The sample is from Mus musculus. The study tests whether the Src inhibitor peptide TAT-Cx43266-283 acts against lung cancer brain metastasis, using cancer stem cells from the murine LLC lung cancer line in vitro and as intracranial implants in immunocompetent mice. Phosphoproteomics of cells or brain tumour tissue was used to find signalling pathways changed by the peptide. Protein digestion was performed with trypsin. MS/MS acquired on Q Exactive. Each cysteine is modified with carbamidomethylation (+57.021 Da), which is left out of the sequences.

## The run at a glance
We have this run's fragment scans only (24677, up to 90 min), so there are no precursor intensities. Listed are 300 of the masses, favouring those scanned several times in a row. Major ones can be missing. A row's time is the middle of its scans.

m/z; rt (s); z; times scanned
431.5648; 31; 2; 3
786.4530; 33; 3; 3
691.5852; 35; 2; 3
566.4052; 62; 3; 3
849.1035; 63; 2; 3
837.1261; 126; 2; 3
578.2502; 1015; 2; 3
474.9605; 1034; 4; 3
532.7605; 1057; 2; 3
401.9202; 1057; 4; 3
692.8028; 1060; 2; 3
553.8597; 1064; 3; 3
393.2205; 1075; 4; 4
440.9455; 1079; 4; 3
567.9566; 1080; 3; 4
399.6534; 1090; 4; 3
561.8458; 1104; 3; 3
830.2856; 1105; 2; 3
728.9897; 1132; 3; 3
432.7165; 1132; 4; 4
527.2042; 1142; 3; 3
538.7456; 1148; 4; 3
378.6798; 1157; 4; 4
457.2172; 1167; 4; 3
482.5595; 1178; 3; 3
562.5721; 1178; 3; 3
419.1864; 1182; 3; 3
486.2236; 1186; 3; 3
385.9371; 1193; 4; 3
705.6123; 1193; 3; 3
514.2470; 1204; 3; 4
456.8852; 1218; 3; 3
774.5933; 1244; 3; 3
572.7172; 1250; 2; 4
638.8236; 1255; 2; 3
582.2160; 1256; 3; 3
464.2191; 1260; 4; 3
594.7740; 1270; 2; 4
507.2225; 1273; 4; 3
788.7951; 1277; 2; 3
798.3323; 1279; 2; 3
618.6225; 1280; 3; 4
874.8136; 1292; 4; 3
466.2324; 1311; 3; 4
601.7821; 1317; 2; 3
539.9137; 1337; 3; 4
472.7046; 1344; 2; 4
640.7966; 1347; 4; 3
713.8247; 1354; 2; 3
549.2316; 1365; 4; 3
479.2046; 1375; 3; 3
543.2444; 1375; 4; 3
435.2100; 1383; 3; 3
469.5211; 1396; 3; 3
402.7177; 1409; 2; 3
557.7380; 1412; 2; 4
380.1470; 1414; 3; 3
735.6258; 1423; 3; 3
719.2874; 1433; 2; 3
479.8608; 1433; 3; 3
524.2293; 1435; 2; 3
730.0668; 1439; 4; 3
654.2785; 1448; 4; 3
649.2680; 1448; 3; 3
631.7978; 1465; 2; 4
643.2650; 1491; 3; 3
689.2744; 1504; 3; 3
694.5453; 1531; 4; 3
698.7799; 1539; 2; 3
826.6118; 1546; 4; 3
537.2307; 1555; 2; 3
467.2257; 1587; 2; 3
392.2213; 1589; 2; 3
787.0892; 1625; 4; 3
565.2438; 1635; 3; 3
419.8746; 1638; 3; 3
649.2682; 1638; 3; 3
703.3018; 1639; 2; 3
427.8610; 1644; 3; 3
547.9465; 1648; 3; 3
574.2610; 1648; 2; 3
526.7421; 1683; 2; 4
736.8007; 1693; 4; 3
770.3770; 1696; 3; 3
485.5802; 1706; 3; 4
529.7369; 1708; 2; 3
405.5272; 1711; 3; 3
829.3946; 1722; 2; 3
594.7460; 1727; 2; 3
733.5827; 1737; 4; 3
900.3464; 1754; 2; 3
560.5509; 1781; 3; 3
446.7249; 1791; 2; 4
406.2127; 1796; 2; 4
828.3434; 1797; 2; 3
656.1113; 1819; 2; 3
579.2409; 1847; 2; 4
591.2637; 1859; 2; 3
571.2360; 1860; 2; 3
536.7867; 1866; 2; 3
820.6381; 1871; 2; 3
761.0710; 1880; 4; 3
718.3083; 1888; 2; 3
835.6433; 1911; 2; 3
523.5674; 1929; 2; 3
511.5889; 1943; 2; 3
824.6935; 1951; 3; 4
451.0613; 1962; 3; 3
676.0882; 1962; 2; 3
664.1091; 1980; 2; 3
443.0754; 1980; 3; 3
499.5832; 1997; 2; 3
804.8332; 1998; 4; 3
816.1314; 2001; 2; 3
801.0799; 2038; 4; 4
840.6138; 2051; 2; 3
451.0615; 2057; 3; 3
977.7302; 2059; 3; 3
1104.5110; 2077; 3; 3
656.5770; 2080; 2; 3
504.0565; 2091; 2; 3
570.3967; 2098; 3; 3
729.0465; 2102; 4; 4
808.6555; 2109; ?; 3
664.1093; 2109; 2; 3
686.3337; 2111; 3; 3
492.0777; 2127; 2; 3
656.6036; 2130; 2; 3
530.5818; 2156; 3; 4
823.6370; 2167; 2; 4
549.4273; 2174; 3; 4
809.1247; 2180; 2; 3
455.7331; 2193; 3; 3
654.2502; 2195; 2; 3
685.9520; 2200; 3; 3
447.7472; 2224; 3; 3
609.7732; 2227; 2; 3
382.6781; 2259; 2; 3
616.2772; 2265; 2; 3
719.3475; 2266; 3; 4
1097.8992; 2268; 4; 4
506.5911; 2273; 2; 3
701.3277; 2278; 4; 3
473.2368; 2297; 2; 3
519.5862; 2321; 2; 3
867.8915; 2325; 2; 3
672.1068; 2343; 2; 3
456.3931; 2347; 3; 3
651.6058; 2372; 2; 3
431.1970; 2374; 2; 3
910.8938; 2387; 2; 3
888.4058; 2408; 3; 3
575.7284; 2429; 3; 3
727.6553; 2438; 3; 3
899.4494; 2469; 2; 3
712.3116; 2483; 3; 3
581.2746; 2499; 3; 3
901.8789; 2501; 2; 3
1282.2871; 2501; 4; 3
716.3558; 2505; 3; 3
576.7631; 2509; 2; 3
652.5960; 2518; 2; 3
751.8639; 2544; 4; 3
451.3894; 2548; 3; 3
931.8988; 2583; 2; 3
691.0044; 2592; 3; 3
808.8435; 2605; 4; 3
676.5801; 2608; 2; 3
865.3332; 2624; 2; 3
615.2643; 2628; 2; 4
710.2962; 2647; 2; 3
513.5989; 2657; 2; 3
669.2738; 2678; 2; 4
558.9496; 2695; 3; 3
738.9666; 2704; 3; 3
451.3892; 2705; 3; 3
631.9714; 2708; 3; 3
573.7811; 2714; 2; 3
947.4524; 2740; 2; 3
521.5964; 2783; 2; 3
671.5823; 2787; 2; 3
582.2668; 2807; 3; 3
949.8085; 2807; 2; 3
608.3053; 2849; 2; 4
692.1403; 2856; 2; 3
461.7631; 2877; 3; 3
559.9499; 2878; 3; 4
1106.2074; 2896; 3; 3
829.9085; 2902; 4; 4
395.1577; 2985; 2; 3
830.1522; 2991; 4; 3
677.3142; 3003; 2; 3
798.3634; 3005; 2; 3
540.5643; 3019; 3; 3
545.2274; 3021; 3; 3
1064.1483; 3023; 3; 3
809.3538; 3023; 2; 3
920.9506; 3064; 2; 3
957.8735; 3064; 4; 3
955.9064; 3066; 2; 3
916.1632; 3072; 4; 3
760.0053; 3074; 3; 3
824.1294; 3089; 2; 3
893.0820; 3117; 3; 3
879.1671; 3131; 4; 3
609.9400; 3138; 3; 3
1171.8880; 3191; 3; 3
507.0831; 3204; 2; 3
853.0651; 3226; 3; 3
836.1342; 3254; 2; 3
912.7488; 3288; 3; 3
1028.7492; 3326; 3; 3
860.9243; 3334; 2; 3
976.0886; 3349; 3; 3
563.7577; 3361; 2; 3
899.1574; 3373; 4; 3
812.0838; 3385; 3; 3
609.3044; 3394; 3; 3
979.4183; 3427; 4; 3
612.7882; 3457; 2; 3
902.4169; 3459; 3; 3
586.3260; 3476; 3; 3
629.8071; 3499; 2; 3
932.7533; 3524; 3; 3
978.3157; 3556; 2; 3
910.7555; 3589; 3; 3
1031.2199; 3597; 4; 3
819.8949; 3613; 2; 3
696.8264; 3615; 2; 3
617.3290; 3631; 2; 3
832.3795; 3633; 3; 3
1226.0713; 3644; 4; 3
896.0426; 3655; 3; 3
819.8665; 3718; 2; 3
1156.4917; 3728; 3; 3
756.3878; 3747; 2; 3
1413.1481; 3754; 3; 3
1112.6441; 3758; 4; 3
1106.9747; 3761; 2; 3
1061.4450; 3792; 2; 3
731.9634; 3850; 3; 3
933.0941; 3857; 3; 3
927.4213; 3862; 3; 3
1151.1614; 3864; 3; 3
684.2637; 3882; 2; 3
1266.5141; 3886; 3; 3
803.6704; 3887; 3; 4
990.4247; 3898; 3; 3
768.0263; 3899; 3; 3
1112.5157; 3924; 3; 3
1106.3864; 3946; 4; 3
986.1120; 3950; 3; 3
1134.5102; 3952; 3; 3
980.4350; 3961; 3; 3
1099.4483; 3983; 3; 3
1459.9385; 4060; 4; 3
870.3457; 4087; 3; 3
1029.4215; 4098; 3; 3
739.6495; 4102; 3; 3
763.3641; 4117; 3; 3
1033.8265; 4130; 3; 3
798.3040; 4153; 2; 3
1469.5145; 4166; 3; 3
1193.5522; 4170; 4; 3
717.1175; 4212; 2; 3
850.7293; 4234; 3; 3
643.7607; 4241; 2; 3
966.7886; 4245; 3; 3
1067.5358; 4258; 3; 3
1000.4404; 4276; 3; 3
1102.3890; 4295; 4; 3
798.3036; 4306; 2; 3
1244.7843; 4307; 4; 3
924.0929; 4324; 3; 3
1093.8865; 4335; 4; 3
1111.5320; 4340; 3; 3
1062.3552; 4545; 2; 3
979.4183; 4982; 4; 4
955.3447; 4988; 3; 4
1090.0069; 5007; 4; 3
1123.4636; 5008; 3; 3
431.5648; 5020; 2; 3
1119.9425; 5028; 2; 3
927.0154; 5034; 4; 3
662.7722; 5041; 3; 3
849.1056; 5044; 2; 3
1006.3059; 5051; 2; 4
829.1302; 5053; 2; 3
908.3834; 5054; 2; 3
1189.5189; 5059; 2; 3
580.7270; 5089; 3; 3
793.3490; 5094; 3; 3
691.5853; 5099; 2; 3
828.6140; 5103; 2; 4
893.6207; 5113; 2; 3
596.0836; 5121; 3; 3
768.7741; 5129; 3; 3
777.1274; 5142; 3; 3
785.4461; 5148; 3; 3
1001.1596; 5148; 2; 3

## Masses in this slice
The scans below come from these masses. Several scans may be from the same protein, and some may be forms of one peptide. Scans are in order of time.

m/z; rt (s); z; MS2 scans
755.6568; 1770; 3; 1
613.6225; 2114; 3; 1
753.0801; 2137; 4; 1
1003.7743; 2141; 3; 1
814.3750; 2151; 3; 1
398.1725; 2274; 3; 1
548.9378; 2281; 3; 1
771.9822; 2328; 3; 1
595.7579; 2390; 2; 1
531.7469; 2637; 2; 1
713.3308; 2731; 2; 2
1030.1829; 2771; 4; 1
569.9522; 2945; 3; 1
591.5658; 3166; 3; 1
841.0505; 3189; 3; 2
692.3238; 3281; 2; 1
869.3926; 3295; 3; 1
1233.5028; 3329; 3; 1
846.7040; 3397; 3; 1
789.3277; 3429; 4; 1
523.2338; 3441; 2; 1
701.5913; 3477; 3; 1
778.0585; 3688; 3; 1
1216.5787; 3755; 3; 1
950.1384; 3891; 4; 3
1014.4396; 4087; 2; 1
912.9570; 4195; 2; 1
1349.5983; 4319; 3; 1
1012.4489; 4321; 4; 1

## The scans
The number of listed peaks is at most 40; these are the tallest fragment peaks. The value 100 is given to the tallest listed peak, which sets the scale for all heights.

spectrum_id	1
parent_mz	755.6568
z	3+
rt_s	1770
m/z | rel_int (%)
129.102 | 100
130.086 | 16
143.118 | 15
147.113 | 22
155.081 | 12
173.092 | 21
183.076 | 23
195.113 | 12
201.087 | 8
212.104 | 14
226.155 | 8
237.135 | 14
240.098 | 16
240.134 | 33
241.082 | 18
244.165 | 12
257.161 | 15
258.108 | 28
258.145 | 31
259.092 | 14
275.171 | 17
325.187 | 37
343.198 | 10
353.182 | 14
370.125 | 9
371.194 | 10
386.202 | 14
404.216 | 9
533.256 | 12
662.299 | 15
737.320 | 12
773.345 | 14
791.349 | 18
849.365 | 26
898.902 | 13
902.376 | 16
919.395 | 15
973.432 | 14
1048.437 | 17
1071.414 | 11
What each peak is:
- y1, 147.11
- y2, 275.17
- y3, 404.22
- y4, 533.26
- y5, 662.30
- y6, 791.35
- y7, 919.40
- y8, 1048.44
- b2, 201.09
- b3, 258.11
- b4, 371.19
- y1-18, 129.10
- y1-17, 130.09
- y2-18, 257.16
- y2-17, 258.15
- y3-18, 386.20
- y7-17, 902.38
- y12-18^2, 737.32
- y14-98^2, 849.37
- y15-98^2, 898.90
- b2-18, 183.08
- b3-18, 240.10
- b4-18, 353.18
- b10-18, 1071.41
- a2, 173.09
- a4, 343.20
- internal VH, 237.14
- internal EE-18, 241.08
- internal EE, 259.09
Suggested sequence: EAGIVHS(ph)DAEKEQEEEEQK
Probability correct: 99%
Not ruled out: none

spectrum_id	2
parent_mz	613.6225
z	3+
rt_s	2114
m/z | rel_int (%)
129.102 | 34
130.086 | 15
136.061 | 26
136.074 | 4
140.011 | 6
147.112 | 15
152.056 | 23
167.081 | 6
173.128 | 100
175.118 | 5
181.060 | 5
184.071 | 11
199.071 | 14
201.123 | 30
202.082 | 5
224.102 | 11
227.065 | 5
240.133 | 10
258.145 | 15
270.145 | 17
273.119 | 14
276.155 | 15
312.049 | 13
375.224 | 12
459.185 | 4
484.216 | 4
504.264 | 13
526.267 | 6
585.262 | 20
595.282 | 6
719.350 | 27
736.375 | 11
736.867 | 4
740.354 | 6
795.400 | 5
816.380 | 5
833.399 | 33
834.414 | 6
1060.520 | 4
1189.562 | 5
What each peak is:
- y1, 147.11
- y2, 276.16
- y3, 375.22
- y4, 504.26
- y6, 719.35
- y7, 833.40
- y9, 1060.52
- y10, 1189.56
- y10^2, 595.28
- y13^2, 736.38
- b2, 201.12
- y1-18, 129.10
- y1-17, 130.09
- y2-18, 258.15
- y7-17, 816.38
- b3-98, 270.15
- b8-98, 795.40
- a2, 173.13
- internal NS-18, 184.07
- internal NS, 202.08
- internal NSQE, 459.19
Suggested sequence: SLS(ph)PGKENINSQEVEK
Probability correct: 98%
Not ruled out: none

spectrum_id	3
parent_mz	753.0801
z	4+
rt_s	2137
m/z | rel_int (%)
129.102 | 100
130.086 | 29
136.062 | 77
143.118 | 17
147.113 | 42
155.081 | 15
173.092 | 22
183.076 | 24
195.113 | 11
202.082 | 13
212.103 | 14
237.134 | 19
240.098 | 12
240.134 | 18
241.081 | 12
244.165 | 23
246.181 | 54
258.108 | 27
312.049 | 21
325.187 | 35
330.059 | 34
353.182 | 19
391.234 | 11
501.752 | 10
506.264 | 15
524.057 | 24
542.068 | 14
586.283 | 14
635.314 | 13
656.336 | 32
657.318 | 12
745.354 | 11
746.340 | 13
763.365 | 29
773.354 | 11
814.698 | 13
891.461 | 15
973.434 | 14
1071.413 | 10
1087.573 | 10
What each peak is:
- y1, 147.11
- y2, 246.18
- y4, 506.26
- y6, 763.37
- y7, 891.46
- b3, 258.11
- y1-18, 129.10
- y1-17, 130.09
- y6-18, 745.35
- y6-17, 746.34
- y8-17^2, 501.75
- b2-18, 183.08
- b3-18, 240.10
- b4-18, 353.18
- b10-18, 1071.41
- a2, 173.09
Suggested sequence: EAGIVHS(ph)DAEKEQEEEEQKQEMEVK
Probability correct: 90%
Not ruled out: none

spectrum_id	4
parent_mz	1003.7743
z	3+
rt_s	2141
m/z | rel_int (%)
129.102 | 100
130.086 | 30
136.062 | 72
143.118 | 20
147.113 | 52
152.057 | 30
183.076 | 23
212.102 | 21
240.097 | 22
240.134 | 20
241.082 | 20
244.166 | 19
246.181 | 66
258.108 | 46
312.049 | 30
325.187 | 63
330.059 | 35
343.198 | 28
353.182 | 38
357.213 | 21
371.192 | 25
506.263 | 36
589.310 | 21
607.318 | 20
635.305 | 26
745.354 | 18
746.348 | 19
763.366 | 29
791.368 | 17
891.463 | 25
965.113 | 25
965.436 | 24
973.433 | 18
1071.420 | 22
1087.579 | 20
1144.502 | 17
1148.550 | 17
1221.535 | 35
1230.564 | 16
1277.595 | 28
Same neutral mass as scan 3, in a different charge state and at about the same time. Recurring here: that scan's b3, y1, y2, y4, y6 and y7.
What each peak is:
- y1, 147.11
- y2, 246.18
- y4, 506.26
- y5, 635.31
- y6, 763.37
- y7, 891.46
- y9, 1148.55
- y10, 1277.60
- b3, 258.11
- b4, 371.19
- b6, 607.32
- y1-18, 129.10
- y1-17, 130.09
- y3-18, 357.21
- y6-18, 745.35
- y20-98^2, 1221.54
- b2-18, 183.08
- b3-18, 240.10
- b4-18, 353.18
- b6-18, 589.31
- b8-98, 791.37
- b10-18, 1071.42
- a4, 343.20
Suggested sequence: EAGIVHS(ph)DAEKEQEEEEQKQEMEVK
Probability correct: 99%
Not ruled out: none

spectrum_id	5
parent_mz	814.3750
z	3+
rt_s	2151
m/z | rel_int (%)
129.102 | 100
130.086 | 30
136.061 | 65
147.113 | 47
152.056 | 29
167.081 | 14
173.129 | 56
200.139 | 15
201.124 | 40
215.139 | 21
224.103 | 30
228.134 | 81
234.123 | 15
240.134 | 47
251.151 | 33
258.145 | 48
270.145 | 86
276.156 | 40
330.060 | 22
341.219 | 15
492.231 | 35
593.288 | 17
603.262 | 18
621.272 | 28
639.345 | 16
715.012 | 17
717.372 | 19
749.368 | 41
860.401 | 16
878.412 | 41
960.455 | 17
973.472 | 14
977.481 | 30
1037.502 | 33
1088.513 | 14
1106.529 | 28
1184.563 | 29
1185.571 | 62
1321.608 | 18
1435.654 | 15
Against scan 2, this peptide measures about 602.26 Da heavier. Recurring here: that scan's b2, y1 and y2. Shifted by that mass, divided by the ion's charge: that scan's y3 to 977.48 (y8 here), y4 to 1106.53 (y9 here), y6 to 1321.61 (y11 here), y7 to 1435.65 (y12 here), y13^2 to 1037.50 (y18^2 here).
What each peak is:
- y1, 147.11
- y2, 276.16
- y4, 492.23
- y5, 621.27
- y6, 749.37
- y7, 878.41
- y8, 977.48
- y9, 1106.53
- y11, 1321.61
- y12, 1435.65
- y16^2, 960.46
- y18^2, 1037.50
- b2, 201.12
- y1-18, 129.10
- y1-17, 130.09
- y2-18, 258.15
- y5-18, 603.26
- y7-18, 860.40
- y9-18, 1088.51
- b3-98, 270.15
- a2, 173.13
- internal NI-28, 200.14
- internal NI, 228.13
- internal PGKENI, 639.35
Suggested sequence: SLS(ph)PGKENINSQEVEKESEEK
Probability correct: 98%
Not ruled out: none

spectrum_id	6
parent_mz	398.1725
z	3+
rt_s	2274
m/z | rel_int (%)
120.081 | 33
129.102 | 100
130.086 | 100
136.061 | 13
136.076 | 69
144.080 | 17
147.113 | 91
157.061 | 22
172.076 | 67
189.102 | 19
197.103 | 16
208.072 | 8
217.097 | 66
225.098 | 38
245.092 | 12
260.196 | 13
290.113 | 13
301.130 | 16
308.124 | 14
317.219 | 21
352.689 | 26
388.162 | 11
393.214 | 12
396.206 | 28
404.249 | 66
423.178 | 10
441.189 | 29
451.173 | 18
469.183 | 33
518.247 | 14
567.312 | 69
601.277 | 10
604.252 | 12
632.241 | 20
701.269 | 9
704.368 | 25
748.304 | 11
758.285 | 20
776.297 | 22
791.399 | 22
What each peak is:
- y1, 147.11
- y2, 260.20
- y3, 317.22
- y4, 404.25
- y5, 567.31
- y6, 704.37
- y6^2, 352.69
- y7, 791.40
- y7^2, 396.21
- y1-18, 129.10
- y1-17, 130.09
- b2-98, 157.06
- internal SH-28, 197.10
- internal SH, 225.10
- internal YSG-18, 290.11
- internal HY, 301.13
- internal YSG, 308.12
- internal SHY, 388.16
- immonium F, 120.08
- immonium Y, 136.08
Suggested sequence: S(ph)SFSHYSGLK
Probability correct: 55%
Not ruled out: SS(ph)FSHYSGLK [40%]

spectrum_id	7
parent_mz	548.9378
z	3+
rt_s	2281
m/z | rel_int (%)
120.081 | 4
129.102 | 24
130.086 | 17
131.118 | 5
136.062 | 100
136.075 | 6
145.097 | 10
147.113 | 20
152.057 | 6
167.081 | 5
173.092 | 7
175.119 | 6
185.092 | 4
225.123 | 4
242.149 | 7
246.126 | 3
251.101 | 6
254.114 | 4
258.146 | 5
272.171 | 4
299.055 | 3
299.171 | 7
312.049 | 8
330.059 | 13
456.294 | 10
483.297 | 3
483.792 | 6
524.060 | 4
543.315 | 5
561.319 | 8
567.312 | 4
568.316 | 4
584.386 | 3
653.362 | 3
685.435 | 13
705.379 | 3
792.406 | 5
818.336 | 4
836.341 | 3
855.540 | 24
What each peak is:
- y1, 147.11
- y5, 543.32
- y10^2, 561.32
- y12^2, 653.36
- b2, 173.09
- y1-18, 129.10
- y1-17, 130.09
- y2-18, 258.15
- a2, 145.10
Suggested sequence: TAS(ph)PSPLRPDAPVEK
Probability correct: 85%
Not ruled out: TASPS(ph)PLRPDAPVEK [5%]

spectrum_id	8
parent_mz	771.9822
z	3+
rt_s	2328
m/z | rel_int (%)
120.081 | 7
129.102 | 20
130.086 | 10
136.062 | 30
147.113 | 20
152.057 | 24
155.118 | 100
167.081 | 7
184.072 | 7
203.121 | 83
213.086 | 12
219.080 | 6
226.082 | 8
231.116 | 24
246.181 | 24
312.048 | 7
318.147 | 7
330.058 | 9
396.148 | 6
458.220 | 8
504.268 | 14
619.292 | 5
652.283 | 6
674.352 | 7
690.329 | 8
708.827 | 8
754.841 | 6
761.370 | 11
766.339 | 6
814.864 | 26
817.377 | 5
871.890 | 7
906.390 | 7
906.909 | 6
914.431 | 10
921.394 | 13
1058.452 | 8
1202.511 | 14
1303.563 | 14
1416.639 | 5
What each peak is:
- y1, 147.11
- y2, 246.18
- y4, 504.27
- y5, 619.29
- y6, 690.33
- y7, 761.37
- y8, 921.39
- y9, 1058.45
- y11, 1202.51
- y12, 1303.56
- y12^2, 652.28
- y13, 1416.64
- y13^2, 708.83
- y14^2, 766.34
- y15^2, 814.86
- y16^2, 871.89
- b2, 231.12
- b3, 318.15
- y1-18, 129.10
- y1-17, 130.09
- y17-98^2, 906.39
- a2, 203.12
- internal PD, 213.09
- internal MS, 219.08
Suggested sequence: VMSSS(ph)NPDLTGSHCAADEEVK
Probability correct: 75%
Not ruled out: VMSS(ph)SNPDLTGSHCAADEEVK [20%]

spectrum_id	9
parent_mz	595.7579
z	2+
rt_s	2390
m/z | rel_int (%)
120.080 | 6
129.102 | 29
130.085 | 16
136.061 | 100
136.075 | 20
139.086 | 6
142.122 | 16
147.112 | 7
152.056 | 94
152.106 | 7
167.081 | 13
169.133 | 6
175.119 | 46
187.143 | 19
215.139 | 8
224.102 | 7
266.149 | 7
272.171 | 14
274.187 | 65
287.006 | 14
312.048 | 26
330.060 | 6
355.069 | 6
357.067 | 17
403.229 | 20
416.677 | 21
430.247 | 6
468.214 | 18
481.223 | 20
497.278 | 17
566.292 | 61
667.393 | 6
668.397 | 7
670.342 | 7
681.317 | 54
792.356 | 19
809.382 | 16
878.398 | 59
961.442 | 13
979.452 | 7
What each peak is:
- y1, 175.12
- y2, 274.19
- y3, 403.23
- y4, 566.29
- y5, 681.32
- y6, 809.38
- b2, 215.14
- y6-17, 792.36
- y7-98, 878.40
- y8-98, 979.45
- a2, 187.14
- immonium Y, 136.08
Suggested sequence: LTS(ph)QDYEVR
Probability correct: 99%
Not ruled out: none

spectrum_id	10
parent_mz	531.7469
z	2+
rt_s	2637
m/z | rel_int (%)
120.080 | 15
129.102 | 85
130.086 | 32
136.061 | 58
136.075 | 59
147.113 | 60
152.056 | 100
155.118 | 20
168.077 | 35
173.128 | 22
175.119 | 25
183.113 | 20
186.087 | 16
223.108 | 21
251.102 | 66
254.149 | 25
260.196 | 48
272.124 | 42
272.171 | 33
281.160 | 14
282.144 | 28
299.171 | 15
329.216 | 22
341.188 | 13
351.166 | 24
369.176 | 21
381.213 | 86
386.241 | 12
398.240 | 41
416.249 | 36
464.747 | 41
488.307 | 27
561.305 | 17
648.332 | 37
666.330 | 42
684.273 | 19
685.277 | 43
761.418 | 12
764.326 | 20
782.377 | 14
What each peak is:
- y1, 147.11
- y2, 260.20
- y6, 764.33
- b2, 186.09
- b3, 299.17
- y1-18, 129.10
- y1-17, 130.09
- y3-98, 329.22
- y4-98, 416.25
- b2-18, 168.08
- b3-18, 281.16
- b3-17, 282.14
- b4-17, 369.18
- immonium Y, 136.08
Suggested sequence: QGLSYSS(ph)LK
Probability correct: 85%
Not ruled out: QGLSYS(ph)SLK [15%]

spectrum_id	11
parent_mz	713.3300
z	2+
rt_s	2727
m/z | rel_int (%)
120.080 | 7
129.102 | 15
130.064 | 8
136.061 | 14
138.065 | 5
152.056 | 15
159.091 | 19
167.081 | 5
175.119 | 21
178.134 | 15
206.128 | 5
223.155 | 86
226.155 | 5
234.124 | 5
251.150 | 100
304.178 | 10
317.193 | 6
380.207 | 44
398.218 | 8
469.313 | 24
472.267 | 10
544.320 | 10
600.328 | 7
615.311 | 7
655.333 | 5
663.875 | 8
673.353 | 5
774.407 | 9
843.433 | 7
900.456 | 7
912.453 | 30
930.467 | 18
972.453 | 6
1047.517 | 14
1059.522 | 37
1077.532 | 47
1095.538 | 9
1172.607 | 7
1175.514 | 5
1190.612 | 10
What each peak is:
- y1, 175.12
- y3, 317.19
- y5, 544.32
- y7, 774.41
- y10, 1175.51
- b2, 251.15
- b3, 398.22
- y8-98, 843.43
- y9-98, 930.47
- y10-98, 1077.53
- y11-98, 1190.61
- b3-18, 380.21
- a2, 223.16
- immonium F, 120.08
Suggested sequence: HLFSS(ph)TENLAAR
Probability correct: 85%
Not ruled out: HLFS(ph)STENLAAR [10%]

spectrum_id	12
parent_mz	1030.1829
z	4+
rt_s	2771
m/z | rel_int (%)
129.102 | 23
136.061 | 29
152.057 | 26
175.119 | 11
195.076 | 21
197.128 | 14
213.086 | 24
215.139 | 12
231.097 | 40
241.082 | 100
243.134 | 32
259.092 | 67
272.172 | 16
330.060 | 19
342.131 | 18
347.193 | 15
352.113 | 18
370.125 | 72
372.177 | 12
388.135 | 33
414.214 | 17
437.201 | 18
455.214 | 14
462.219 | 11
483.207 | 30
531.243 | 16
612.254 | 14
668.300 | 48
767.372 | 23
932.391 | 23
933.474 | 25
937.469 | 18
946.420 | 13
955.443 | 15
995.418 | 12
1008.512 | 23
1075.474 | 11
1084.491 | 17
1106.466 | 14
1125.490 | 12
What each peak is:
- y3, 347.19
- y4, 462.22
- y12^3, 455.21
- b2, 259.09
- b3, 388.14
- y1-18, 129.10
- y5-98, 531.24
- y6-98, 668.30
- y7-98, 767.37
- y9-98, 937.47
- y10-98, 1008.51
- y18-98^2, 955.44
- y18-18^2, 995.42
- y20-98^2, 1084.49
- b2-18, 241.08
- b3-18, 370.13
- b4-18, 483.21
- b5-18, 612.25
- a2, 231.10
- internal EL-28, 215.14
- internal EL, 243.13
- internal EEL, 372.18
Suggested sequence: EEELEETGNQHNDVEVEEAGEEEEKEAGIVHS(ph)DAEK
Probability correct: 90%
Not ruled out: none

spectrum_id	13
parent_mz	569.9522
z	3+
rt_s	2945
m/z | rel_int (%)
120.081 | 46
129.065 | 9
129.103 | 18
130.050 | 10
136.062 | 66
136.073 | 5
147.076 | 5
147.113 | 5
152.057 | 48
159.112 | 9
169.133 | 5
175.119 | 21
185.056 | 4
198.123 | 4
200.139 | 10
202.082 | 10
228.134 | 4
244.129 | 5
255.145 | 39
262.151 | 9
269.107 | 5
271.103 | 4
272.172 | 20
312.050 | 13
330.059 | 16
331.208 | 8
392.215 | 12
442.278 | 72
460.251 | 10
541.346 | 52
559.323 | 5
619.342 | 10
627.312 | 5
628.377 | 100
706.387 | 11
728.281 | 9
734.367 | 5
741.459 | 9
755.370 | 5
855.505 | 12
What each peak is:
- y1, 175.12
- y2, 272.17
- y4, 442.28
- y5, 541.35
- y6, 628.38
- y7, 741.46
- y8, 855.51
- b2, 202.08
- y2-17, 255.15
- b2-17, 185.06
- b3-98, 271.10
- b6-98, 627.31
- b7-98, 755.37
- internal NL-28, 200.14
- internal NL, 228.13
- internal KD, 244.13
Suggested sequence: SNS(ph)KDIQNLSVGLPR
Probability correct: 95%
Not ruled out: S(ph)NSKDIQNLSVGLPR [5%]

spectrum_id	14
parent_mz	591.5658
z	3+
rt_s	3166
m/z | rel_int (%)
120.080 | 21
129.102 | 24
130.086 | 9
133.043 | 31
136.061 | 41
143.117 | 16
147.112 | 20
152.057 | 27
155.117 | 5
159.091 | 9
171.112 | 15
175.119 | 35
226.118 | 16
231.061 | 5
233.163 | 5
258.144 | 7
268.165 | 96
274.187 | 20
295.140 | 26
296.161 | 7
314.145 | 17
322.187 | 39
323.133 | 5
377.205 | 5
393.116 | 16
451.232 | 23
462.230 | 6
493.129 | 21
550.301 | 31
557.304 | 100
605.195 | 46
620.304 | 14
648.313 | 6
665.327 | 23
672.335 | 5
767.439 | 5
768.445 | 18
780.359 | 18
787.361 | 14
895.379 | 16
What each peak is:
- y1, 175.12
- y2, 322.19
- y3, 451.23
- y4, 550.30
- y5, 665.33
- y6, 780.36
- y7, 895.38
- b2, 226.12
- b3, 393.12
- b5, 605.20
- b3-98, 295.14
- b6-98, 620.30
- immonium F, 120.08
- immonium C(cam), 133.04
Suggested sequence: PQS(ph)PDLCDDDVEFR
Probability correct: 99%
Not ruled out: none

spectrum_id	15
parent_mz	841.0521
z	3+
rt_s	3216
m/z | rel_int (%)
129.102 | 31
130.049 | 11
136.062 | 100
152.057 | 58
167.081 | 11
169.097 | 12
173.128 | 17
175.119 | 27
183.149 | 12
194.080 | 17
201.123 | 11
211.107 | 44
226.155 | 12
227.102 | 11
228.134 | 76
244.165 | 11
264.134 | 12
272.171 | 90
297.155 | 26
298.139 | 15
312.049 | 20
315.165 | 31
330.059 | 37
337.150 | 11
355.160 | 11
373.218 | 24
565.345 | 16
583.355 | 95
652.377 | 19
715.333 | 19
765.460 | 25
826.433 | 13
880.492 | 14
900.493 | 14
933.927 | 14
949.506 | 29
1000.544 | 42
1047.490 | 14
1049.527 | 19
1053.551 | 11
What each peak is: none made
Suggested sequence: no reliable match

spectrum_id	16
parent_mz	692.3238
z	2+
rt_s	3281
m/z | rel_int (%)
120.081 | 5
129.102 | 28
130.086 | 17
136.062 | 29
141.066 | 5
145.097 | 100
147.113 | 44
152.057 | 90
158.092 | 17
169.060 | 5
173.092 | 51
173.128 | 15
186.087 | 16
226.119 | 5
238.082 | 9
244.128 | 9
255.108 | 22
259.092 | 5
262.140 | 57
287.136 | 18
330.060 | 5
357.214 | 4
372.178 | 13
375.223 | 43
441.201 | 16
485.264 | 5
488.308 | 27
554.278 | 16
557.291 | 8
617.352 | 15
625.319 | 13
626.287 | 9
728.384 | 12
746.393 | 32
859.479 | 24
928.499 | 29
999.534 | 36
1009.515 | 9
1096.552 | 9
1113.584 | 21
What each peak is:
- y1, 147.11
- y2, 262.14
- y3, 375.22
- y4, 488.31
- y5, 617.35
- y6, 746.39
- y7, 859.48
- b2, 173.09
- b3, 287.14
- y1-18, 129.10
- y1-17, 130.09
- y2-18, 244.13
- y3-18, 357.21
- y6-18, 728.38
- y8-98, 928.50
- y9-98, 999.53
- y10-98, 1113.58
- y10-98^2, 557.29
- a2, 145.10
- internal AN-28, 158.09
- internal AN, 186.09
- internal EE, 259.09
- internal LEE, 372.18
- internal LEEI, 485.26
Suggested sequence: TANAS(ph)LEEIIDK
Probability correct: 99%
Not ruled out: none

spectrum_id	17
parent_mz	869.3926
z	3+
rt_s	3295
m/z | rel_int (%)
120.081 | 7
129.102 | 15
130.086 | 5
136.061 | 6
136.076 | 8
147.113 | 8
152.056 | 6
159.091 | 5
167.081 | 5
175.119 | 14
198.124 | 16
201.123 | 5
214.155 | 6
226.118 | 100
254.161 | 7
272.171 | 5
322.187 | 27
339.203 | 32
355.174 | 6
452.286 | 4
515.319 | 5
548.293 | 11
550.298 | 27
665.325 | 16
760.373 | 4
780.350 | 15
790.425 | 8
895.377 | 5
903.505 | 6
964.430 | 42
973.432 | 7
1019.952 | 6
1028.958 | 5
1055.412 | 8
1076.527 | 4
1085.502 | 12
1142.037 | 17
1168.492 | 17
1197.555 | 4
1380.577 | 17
Relative to scan 14, this peptide measures about 833.48 Da heavier. Shared peaks include scan 14's b2, y1, y2, y4, y5, y6 and y7.
What each peak is:
- y1, 175.12
- y2, 322.19
- y4, 550.30
- y5, 665.33
- y6, 780.35
- y7, 895.38
- y8, 1055.41
- y9, 1168.49
- y11, 1380.58
- b2, 226.12
- b3, 339.20
- b4, 452.29
- y16-98^2, 964.43
- y18-98^2, 1085.50
- y19-98^2, 1142.04
- a2, 198.12
- internal PR, 254.16
- immonium F, 120.08
Suggested sequence: PQILEPRPQS(ph)PDLCDDDVEFR
Probability correct: 99%
Not ruled out: none

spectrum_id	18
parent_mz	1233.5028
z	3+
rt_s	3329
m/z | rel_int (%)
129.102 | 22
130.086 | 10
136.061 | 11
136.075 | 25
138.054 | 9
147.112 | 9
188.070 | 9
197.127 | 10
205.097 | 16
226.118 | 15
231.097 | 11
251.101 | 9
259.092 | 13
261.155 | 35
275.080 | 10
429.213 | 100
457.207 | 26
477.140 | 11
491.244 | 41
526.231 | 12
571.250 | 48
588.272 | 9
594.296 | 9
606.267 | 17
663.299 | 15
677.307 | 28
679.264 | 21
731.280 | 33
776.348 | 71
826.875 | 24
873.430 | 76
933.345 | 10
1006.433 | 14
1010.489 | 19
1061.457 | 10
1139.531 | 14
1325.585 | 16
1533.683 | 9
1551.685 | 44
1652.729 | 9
What each peak is:
- y1, 147.11
- y2, 261.16
- y4, 491.24
- y5, 606.27
- y6, 677.31
- y8, 873.43
- y9, 1010.49
- y10, 1139.53
- y12, 1325.59
- y12^2, 663.30
- y14, 1551.69
- y14^2, 776.35
- y15, 1652.73
- y15^2, 826.88
- y18^2, 1006.43
- y1-18, 129.10
- y1-17, 130.09
- y14-18, 1533.68
- b4-98, 457.21
- b5-98, 571.25
- b6-98, 731.28
- b8-98, 933.35
- a2, 197.13
- internal TE, 231.10
- internal EE, 259.09
- internal NC, 275.08
- internal NCSD, 477.14
- internal PEGEEH, 679.26
- immonium Y, 136.08
Suggested sequence: (pyro)-QIS(ph)YNCSDLDQSNVTEETPEGEEHPVADTENK
Probability correct: 85%
Not ruled out: (pyro)-QISYNCSDLDQS(ph)NVTEETPEGEEHPVADTENK [10%]

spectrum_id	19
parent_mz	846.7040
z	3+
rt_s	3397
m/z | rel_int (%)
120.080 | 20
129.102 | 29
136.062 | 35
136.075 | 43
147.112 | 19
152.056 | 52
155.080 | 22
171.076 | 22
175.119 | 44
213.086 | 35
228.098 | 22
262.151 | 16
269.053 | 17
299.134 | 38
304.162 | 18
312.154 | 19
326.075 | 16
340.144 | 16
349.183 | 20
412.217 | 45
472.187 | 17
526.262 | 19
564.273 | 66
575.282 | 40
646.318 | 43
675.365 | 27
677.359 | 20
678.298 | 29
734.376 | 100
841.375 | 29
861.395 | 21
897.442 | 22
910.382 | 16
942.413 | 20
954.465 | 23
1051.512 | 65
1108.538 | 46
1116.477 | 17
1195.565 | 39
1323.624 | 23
What each peak is:
- y1, 175.12
- y2, 262.15
- y3, 349.18
- y5, 564.27
- y6, 677.36
- y7, 734.38
- y8, 897.44
- y9, 954.47
- y10, 1051.51
- y10^2, 526.26
- y11, 1108.54
- y12, 1195.57
- y14, 1323.62
- b2, 269.05
- b3, 326.08
- b2-98, 171.08
- b3-98, 228.10
- b4-98, 299.13
- b5-98, 412.22
- b6-98, 575.28
- b7-98, 646.32
- internal GP, 155.08
- internal PD, 213.09
- internal PDV, 312.15
- internal PDVC, 472.19
- immonium Y, 136.08
Suggested sequence: S(ph)TGALYAPDVCGASGPGYGISQSSR
Probability correct: 70%
Not ruled out: ST(ph)GALYAPDVCGASGPGYGISQSSR [30%]

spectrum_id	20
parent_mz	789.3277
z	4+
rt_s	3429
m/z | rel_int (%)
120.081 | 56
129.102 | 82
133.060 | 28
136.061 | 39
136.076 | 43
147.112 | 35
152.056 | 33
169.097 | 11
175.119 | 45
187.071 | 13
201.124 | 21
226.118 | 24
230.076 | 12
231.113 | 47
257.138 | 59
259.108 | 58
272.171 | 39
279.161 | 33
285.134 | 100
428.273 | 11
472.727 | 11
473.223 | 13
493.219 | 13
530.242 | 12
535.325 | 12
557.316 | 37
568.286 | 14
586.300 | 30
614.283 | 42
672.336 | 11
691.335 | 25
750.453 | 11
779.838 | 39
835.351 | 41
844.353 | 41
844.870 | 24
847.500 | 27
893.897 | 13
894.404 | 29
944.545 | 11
What each peak is:
- y1, 175.12
- y2, 272.17
- y3, 428.27
- y4, 557.32
- y4^2, 279.16
- y5, 672.34
- b2, 285.13
- b5, 586.30
- b8^2, 472.73
- b9^2, 530.24
- y8-98^2, 493.22
- y10-98^2, 614.28
- b5-18, 568.29
- a2, 257.14
- immonium F, 120.08
Suggested sequence: HFSTLKDDDLVEFS(ph)DLES(ph)EDDERPR
Probability correct: 98%
Not ruled out: none

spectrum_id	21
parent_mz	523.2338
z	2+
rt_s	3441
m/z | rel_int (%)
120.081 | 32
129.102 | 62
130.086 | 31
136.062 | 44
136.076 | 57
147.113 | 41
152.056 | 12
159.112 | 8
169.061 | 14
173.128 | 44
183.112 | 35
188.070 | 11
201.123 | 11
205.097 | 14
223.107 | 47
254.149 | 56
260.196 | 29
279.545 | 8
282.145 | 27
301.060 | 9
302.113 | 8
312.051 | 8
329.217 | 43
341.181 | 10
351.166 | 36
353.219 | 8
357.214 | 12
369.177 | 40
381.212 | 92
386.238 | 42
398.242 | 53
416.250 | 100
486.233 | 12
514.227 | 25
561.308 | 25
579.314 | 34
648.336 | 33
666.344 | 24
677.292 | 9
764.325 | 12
Relative to scan 10, the neutral mass is about 17.03 Da lighter. The peaks in common include scan 10's y1, y2 and y6. Shifted by that mass: that scan's b2 to 169.06, b3 to 282.15.
What each peak is:
- y1, 147.11
- y2, 260.20
- y4, 514.23
- y5, 677.29
- y6, 764.33
- b2, 169.06
- b3, 282.15
- b4, 369.18
- y1-18, 129.10
- y1-17, 130.09
- y3-98, 329.22
- y4-98, 416.25
- y5-98, 579.31
- y6-98, 666.34
- b4-18, 351.17
- a3, 254.15
- a4, 341.18
- internal LS-28, 173.13
- internal LS-18, 183.11
- internal LS, 201.12
- immonium Y, 136.08
Suggested sequence: (pyro)-QGLSYSS(ph)LK
Probability correct: 95%
Not ruled out: none

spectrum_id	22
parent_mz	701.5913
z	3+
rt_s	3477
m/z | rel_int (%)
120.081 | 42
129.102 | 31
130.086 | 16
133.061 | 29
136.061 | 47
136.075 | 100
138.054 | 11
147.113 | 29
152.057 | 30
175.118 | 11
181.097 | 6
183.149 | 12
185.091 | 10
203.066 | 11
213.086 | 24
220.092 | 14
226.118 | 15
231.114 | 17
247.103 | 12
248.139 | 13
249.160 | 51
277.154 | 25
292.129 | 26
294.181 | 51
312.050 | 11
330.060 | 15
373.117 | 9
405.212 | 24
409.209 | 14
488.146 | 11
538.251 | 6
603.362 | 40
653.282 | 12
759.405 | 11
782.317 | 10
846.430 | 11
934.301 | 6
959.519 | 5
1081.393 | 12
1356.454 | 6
What each peak is:
- y1, 147.11
- y2, 294.18
- y3, 409.21
- y4, 538.25
- y5, 653.28
- y6, 782.32
- b2, 277.15
- b3, 405.21
- y1-18, 129.10
- y1-17, 130.09
- y9-98, 1081.39
- y11-98, 1356.45
- a2, 249.16
- internal PD-28, 185.09
- internal PD, 213.09
- internal YQ, 292.13
- internal PDC, 373.12
- internal PDCD, 488.15
- immonium F, 120.08
- immonium Y, 136.08
Suggested sequence: IYQFPDCDS(ph)DEDEDFK
Probability correct: 99%
Not ruled out: none

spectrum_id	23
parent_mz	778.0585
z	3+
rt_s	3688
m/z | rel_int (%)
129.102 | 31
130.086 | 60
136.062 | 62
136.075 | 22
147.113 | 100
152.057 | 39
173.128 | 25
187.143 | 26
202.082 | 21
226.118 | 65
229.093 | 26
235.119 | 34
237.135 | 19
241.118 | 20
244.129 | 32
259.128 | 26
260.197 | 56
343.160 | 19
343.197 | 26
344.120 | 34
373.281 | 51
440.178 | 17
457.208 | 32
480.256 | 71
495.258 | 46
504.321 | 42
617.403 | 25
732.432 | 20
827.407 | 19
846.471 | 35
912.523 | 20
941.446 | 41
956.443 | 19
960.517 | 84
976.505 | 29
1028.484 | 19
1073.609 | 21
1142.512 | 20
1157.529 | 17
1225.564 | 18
What each peak is: none made
Suggested sequence: unknown

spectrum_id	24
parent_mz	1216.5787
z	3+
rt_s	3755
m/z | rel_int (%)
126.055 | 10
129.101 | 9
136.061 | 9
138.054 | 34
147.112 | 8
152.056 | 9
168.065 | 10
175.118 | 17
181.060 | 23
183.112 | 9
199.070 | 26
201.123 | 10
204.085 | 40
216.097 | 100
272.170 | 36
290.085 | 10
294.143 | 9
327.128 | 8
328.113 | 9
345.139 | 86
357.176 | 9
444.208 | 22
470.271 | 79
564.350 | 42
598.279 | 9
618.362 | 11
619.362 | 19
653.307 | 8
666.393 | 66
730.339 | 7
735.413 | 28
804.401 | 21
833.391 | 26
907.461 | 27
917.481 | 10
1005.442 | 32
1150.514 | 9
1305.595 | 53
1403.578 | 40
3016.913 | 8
What each peak is:
- y1, 175.12
- y2, 272.17
- y4, 470.27
- y6, 666.39
- y7, 833.39
- y9, 1005.44
- y13, 1403.58
- b2, 216.10
- b3, 345.14
- b4, 444.21
- b8, 730.34
- y7-98, 735.41
- y9-98, 907.46
- y13-98, 1305.60
- y13-98^2, 653.31
- b2-17, 199.07
- b3-18, 327.13
- b3-17, 328.11
- b6-18, 598.28
- internal VT-18, 183.11
- internal VT, 201.12
- internal QEV, 357.18
Suggested sequence: SQEVTAGGILGPGNHLLDSPSLTPGEDGDS(ph)PVPTPR
Probability correct: 90%
Not ruled out: none

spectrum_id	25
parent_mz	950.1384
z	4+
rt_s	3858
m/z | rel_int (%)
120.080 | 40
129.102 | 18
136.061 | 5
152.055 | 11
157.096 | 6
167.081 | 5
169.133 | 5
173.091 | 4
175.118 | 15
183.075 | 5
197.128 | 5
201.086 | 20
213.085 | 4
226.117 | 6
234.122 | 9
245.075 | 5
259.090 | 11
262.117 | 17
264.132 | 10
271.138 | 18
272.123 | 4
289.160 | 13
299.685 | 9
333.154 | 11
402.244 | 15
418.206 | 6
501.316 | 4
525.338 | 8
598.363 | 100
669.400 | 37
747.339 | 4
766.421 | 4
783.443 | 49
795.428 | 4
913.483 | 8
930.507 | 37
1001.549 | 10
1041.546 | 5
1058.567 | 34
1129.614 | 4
What each peak is: none made
Suggested sequence: no confident match

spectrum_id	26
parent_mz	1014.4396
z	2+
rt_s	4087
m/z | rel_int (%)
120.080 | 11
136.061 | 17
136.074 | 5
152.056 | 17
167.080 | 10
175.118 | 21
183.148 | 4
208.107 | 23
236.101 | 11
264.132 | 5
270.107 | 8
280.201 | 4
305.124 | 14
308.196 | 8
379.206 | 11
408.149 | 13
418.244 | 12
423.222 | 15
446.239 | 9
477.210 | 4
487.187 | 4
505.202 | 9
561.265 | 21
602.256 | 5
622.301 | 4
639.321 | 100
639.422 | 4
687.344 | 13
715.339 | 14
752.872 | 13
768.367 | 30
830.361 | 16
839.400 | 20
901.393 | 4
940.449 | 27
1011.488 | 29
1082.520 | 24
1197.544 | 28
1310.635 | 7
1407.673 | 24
What each peak is: none made
Suggested sequence: not identified

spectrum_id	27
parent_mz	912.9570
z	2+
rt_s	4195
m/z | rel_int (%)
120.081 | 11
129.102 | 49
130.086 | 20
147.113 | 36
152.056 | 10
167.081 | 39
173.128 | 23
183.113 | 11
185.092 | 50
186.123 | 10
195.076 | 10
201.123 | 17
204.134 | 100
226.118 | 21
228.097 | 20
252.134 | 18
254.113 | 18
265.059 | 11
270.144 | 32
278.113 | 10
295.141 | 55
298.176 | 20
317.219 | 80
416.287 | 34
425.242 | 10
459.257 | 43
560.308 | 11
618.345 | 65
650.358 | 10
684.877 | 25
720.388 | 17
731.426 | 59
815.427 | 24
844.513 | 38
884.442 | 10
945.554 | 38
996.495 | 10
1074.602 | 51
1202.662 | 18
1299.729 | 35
What each peak is:
- y1, 147.11
- y2, 204.13
- y3, 317.22
- y4, 416.29
- y6, 618.35
- y7, 731.43
- y8, 844.51
- y9, 945.55
- y10, 1074.60
- y11, 1202.66
- y12^2, 650.36
- b2, 201.12
- y1-18, 129.10
- y1-17, 130.09
- y2-18, 186.12
- y13-98^2, 684.88
- y14-98^2, 720.39
- b2-18, 183.11
- b3-18, 270.14
- b10-98, 996.50
- a2, 173.13
- internal PQ, 226.12
- internal S(ph)P, 265.06
Suggested sequence: LSSAS(ph)PQETIISDVLGK
Probability correct: 98%
Not ruled out: none

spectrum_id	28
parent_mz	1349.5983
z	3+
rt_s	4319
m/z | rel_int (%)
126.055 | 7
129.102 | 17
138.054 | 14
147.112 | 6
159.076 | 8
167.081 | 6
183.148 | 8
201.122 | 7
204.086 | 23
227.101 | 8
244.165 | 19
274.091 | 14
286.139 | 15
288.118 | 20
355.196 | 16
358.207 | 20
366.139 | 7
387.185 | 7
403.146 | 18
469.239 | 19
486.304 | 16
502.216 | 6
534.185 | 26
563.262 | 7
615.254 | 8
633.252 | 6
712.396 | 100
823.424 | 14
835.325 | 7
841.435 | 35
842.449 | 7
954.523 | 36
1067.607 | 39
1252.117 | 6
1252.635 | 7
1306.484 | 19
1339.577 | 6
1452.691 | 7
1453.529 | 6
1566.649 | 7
What each peak is:
- y1, 147.11
- y2, 244.17
- y3, 358.21
- y4, 486.30
- y6, 712.40
- y7, 841.44
- y8, 954.52
- y9, 1067.61
- b5, 534.19
- b6, 633.25
- y1-18, 129.10
- y7-18, 823.42
- internal TG, 159.08
- internal EP, 227.10
- internal GEV, 286.14
- internal TGE, 288.12
- internal PEK, 355.20
- internal TGEV, 387.19
- internal DTGE, 403.15
- internal PEKN, 469.24
Suggested sequence: MDTGEVSDIGS(ph)QGAPIVLS(ph)DSEEEEMIILEPEKNPK
Probability correct: 25%
Not ruled out: MDTGEVSDIGS(ph)QGAPIVLSDS(ph)EEEEMIILEPEKNPK [25%]; MDTGEVSDIGSQGAPIVLS(ph)DS(ph)EEEEMIILEPEKNPK [20%]; MDTGEVS(ph)DIGSQGAPIVLS(ph)DSEEEEMIILEPEKNPK [10%]

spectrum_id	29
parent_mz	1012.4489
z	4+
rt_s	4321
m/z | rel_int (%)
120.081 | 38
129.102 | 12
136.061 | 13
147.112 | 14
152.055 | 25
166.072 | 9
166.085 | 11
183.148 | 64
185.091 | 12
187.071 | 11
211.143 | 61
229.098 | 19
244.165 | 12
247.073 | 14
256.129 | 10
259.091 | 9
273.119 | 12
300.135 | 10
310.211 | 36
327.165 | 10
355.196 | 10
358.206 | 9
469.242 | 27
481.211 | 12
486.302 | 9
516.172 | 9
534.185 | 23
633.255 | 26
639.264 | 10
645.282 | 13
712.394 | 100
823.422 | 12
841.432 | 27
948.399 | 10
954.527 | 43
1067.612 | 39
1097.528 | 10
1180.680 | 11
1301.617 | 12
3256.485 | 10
What each peak is:
- y1, 147.11
- y2, 244.17
- y3, 358.21
- y4, 486.30
- y6, 712.39
- y7, 841.43
- y8, 954.53
- y9, 1067.61
- y10, 1180.68
- b2, 247.07
- b5, 534.19
- b6, 633.26
- b9, 948.40
- y1-18, 129.10
- y7-18, 823.42
- b5-18, 516.17
- internal PI-28, 183.15
- internal GE, 187.07
- internal PI, 211.14
- internal EE, 259.09
- internal GSQ, 273.12
- internal PIV, 310.21
- internal PEK, 355.20
- internal PEKN, 469.24
Suggested sequence: MDTGEVSDIGSQGAPIVLS(ph)DS(ph)EEEEMIILEPEKNPK
Probability correct: 45%
Not ruled out: MDTGEVSDIGS(ph)QGAPIVLS(ph)DSEEEEMIILEPEKNPK [25%]; MDTGEVSDIGS(ph)QGAPIVLSDS(ph)EEEEMIILEPEKNPK [20%]

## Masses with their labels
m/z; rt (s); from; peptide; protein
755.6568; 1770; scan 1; EAGIVHS(ph)DAEKEQEEEEQK; Pnn
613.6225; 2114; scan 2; SLS(ph)PGKENINSQEVEK; Pnn
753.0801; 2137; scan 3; EAGIVHS(ph)DAEKEQEEEEQKQEMEVK; Pnn
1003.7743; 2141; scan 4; EAGIVHS(ph)DAEKEQEEEEQKQEMEVK; Pnn
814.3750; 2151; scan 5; SLS(ph)PGKENINSQEVEKESEEK; Pnn
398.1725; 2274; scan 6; S(ph)SFSHYSGLK (site uncertain); Serbp1
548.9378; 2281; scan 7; TAS(ph)PSPLRPDAPVEK (site uncertain); Chd8
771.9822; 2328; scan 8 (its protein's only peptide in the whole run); VMSSS(ph)NPDLTGSHCAADEEVK (site uncertain); Dock8 (rests on one peptide)
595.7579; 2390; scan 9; LTS(ph)QDYEVR; Chd8
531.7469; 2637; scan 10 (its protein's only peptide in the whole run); QGLSYSS(ph)LK (site uncertain); Il1rap (rests on one peptide)
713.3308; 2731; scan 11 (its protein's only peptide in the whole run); HLFSS(ph)TENLAAR (site uncertain); Rab11fip1 (rests on one peptide)
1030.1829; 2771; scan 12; EEELEETGNQHNDVEVEEAGEEEEKEAGIVHS(ph)DAEK; Pnn
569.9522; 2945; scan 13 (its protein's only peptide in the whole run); SNS(ph)KDIQNLSVGLPR (site uncertain); Cdkl5 (rests on one peptide)
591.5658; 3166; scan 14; PQS(ph)PDLCDDDVEFR; Septin4
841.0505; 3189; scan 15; not assigned; -
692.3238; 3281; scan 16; TANAS(ph)LEEIIDK; Vps13c
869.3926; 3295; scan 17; PQILEPRPQS(ph)PDLCDDDVEFR; Septin4
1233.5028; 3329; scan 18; (pyro)-QIS(ph)YNCSDLDQSNVTEETPEGEEHPVADTENK (site uncertain); Serbp1
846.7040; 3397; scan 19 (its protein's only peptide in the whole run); S(ph)TGALYAPDVCGASGPGYGISQSSR (site uncertain); Clasp2 (rests on one peptide)
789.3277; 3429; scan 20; HFSTLKDDDLVEFS(ph)DLES(ph)EDDERPR; Chd8
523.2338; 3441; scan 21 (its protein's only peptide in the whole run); (pyro)-QGLSYSS(ph)LK; Il1rap (rests on one peptide)
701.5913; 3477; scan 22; IYQFPDCDS(ph)DEDEDFK; Septin4
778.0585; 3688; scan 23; not assigned; -
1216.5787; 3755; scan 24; SQEVTAGGILGPGNHLLDSPSLTPGEDGDS(ph)PVPTPR; Chd8
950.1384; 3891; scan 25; not assigned; -
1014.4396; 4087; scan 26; not assigned; -
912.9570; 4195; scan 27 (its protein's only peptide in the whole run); LSSAS(ph)PQETIISDVLGK; Ccp110 (rests on one peptide)
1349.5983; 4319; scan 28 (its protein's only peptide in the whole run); MDTGEVSDIGS(ph)QGAPIVLS(ph)DSEEEEMIILEPEKNPK (only a guess); Exosc9, if the peptide is right (rests on one peptide)
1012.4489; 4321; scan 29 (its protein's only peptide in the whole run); MDTGEVSDIGSQGAPIVLS(ph)DS(ph)EEEEMIILEPEKNPK (site uncertain); Exosc9 (rests on one peptide)

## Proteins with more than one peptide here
- Scans 1, 2, 3, 4, 5 and 12: 5 peptides of Pinin (Pnn, O35691). These scans cover residues 315-364 and 440-460 of its 725 residues.
- Scans 6 and 18: 2 peptides of SERPINE1 mRNA-binding protein 1 (Serbp1, Q9CY58). These scans cover residues 202-211 and 241-272 of its 407 residues.
- Scans 7, 9, 20 and 24: 4 peptides of Chromodomain-helicase-DNA-binding protein 8 (Chd8, Q09XV5). These scans cover residues 1409-1433, 1995-2009, 2038-2046 and 2184-2219 of its 2582 residues.
- Scans 14, 17 and 22: 3 peptides of Septin-4 (Septin4, P28661). These scans cover residues 59-79 and 317-332 of its 478 residues.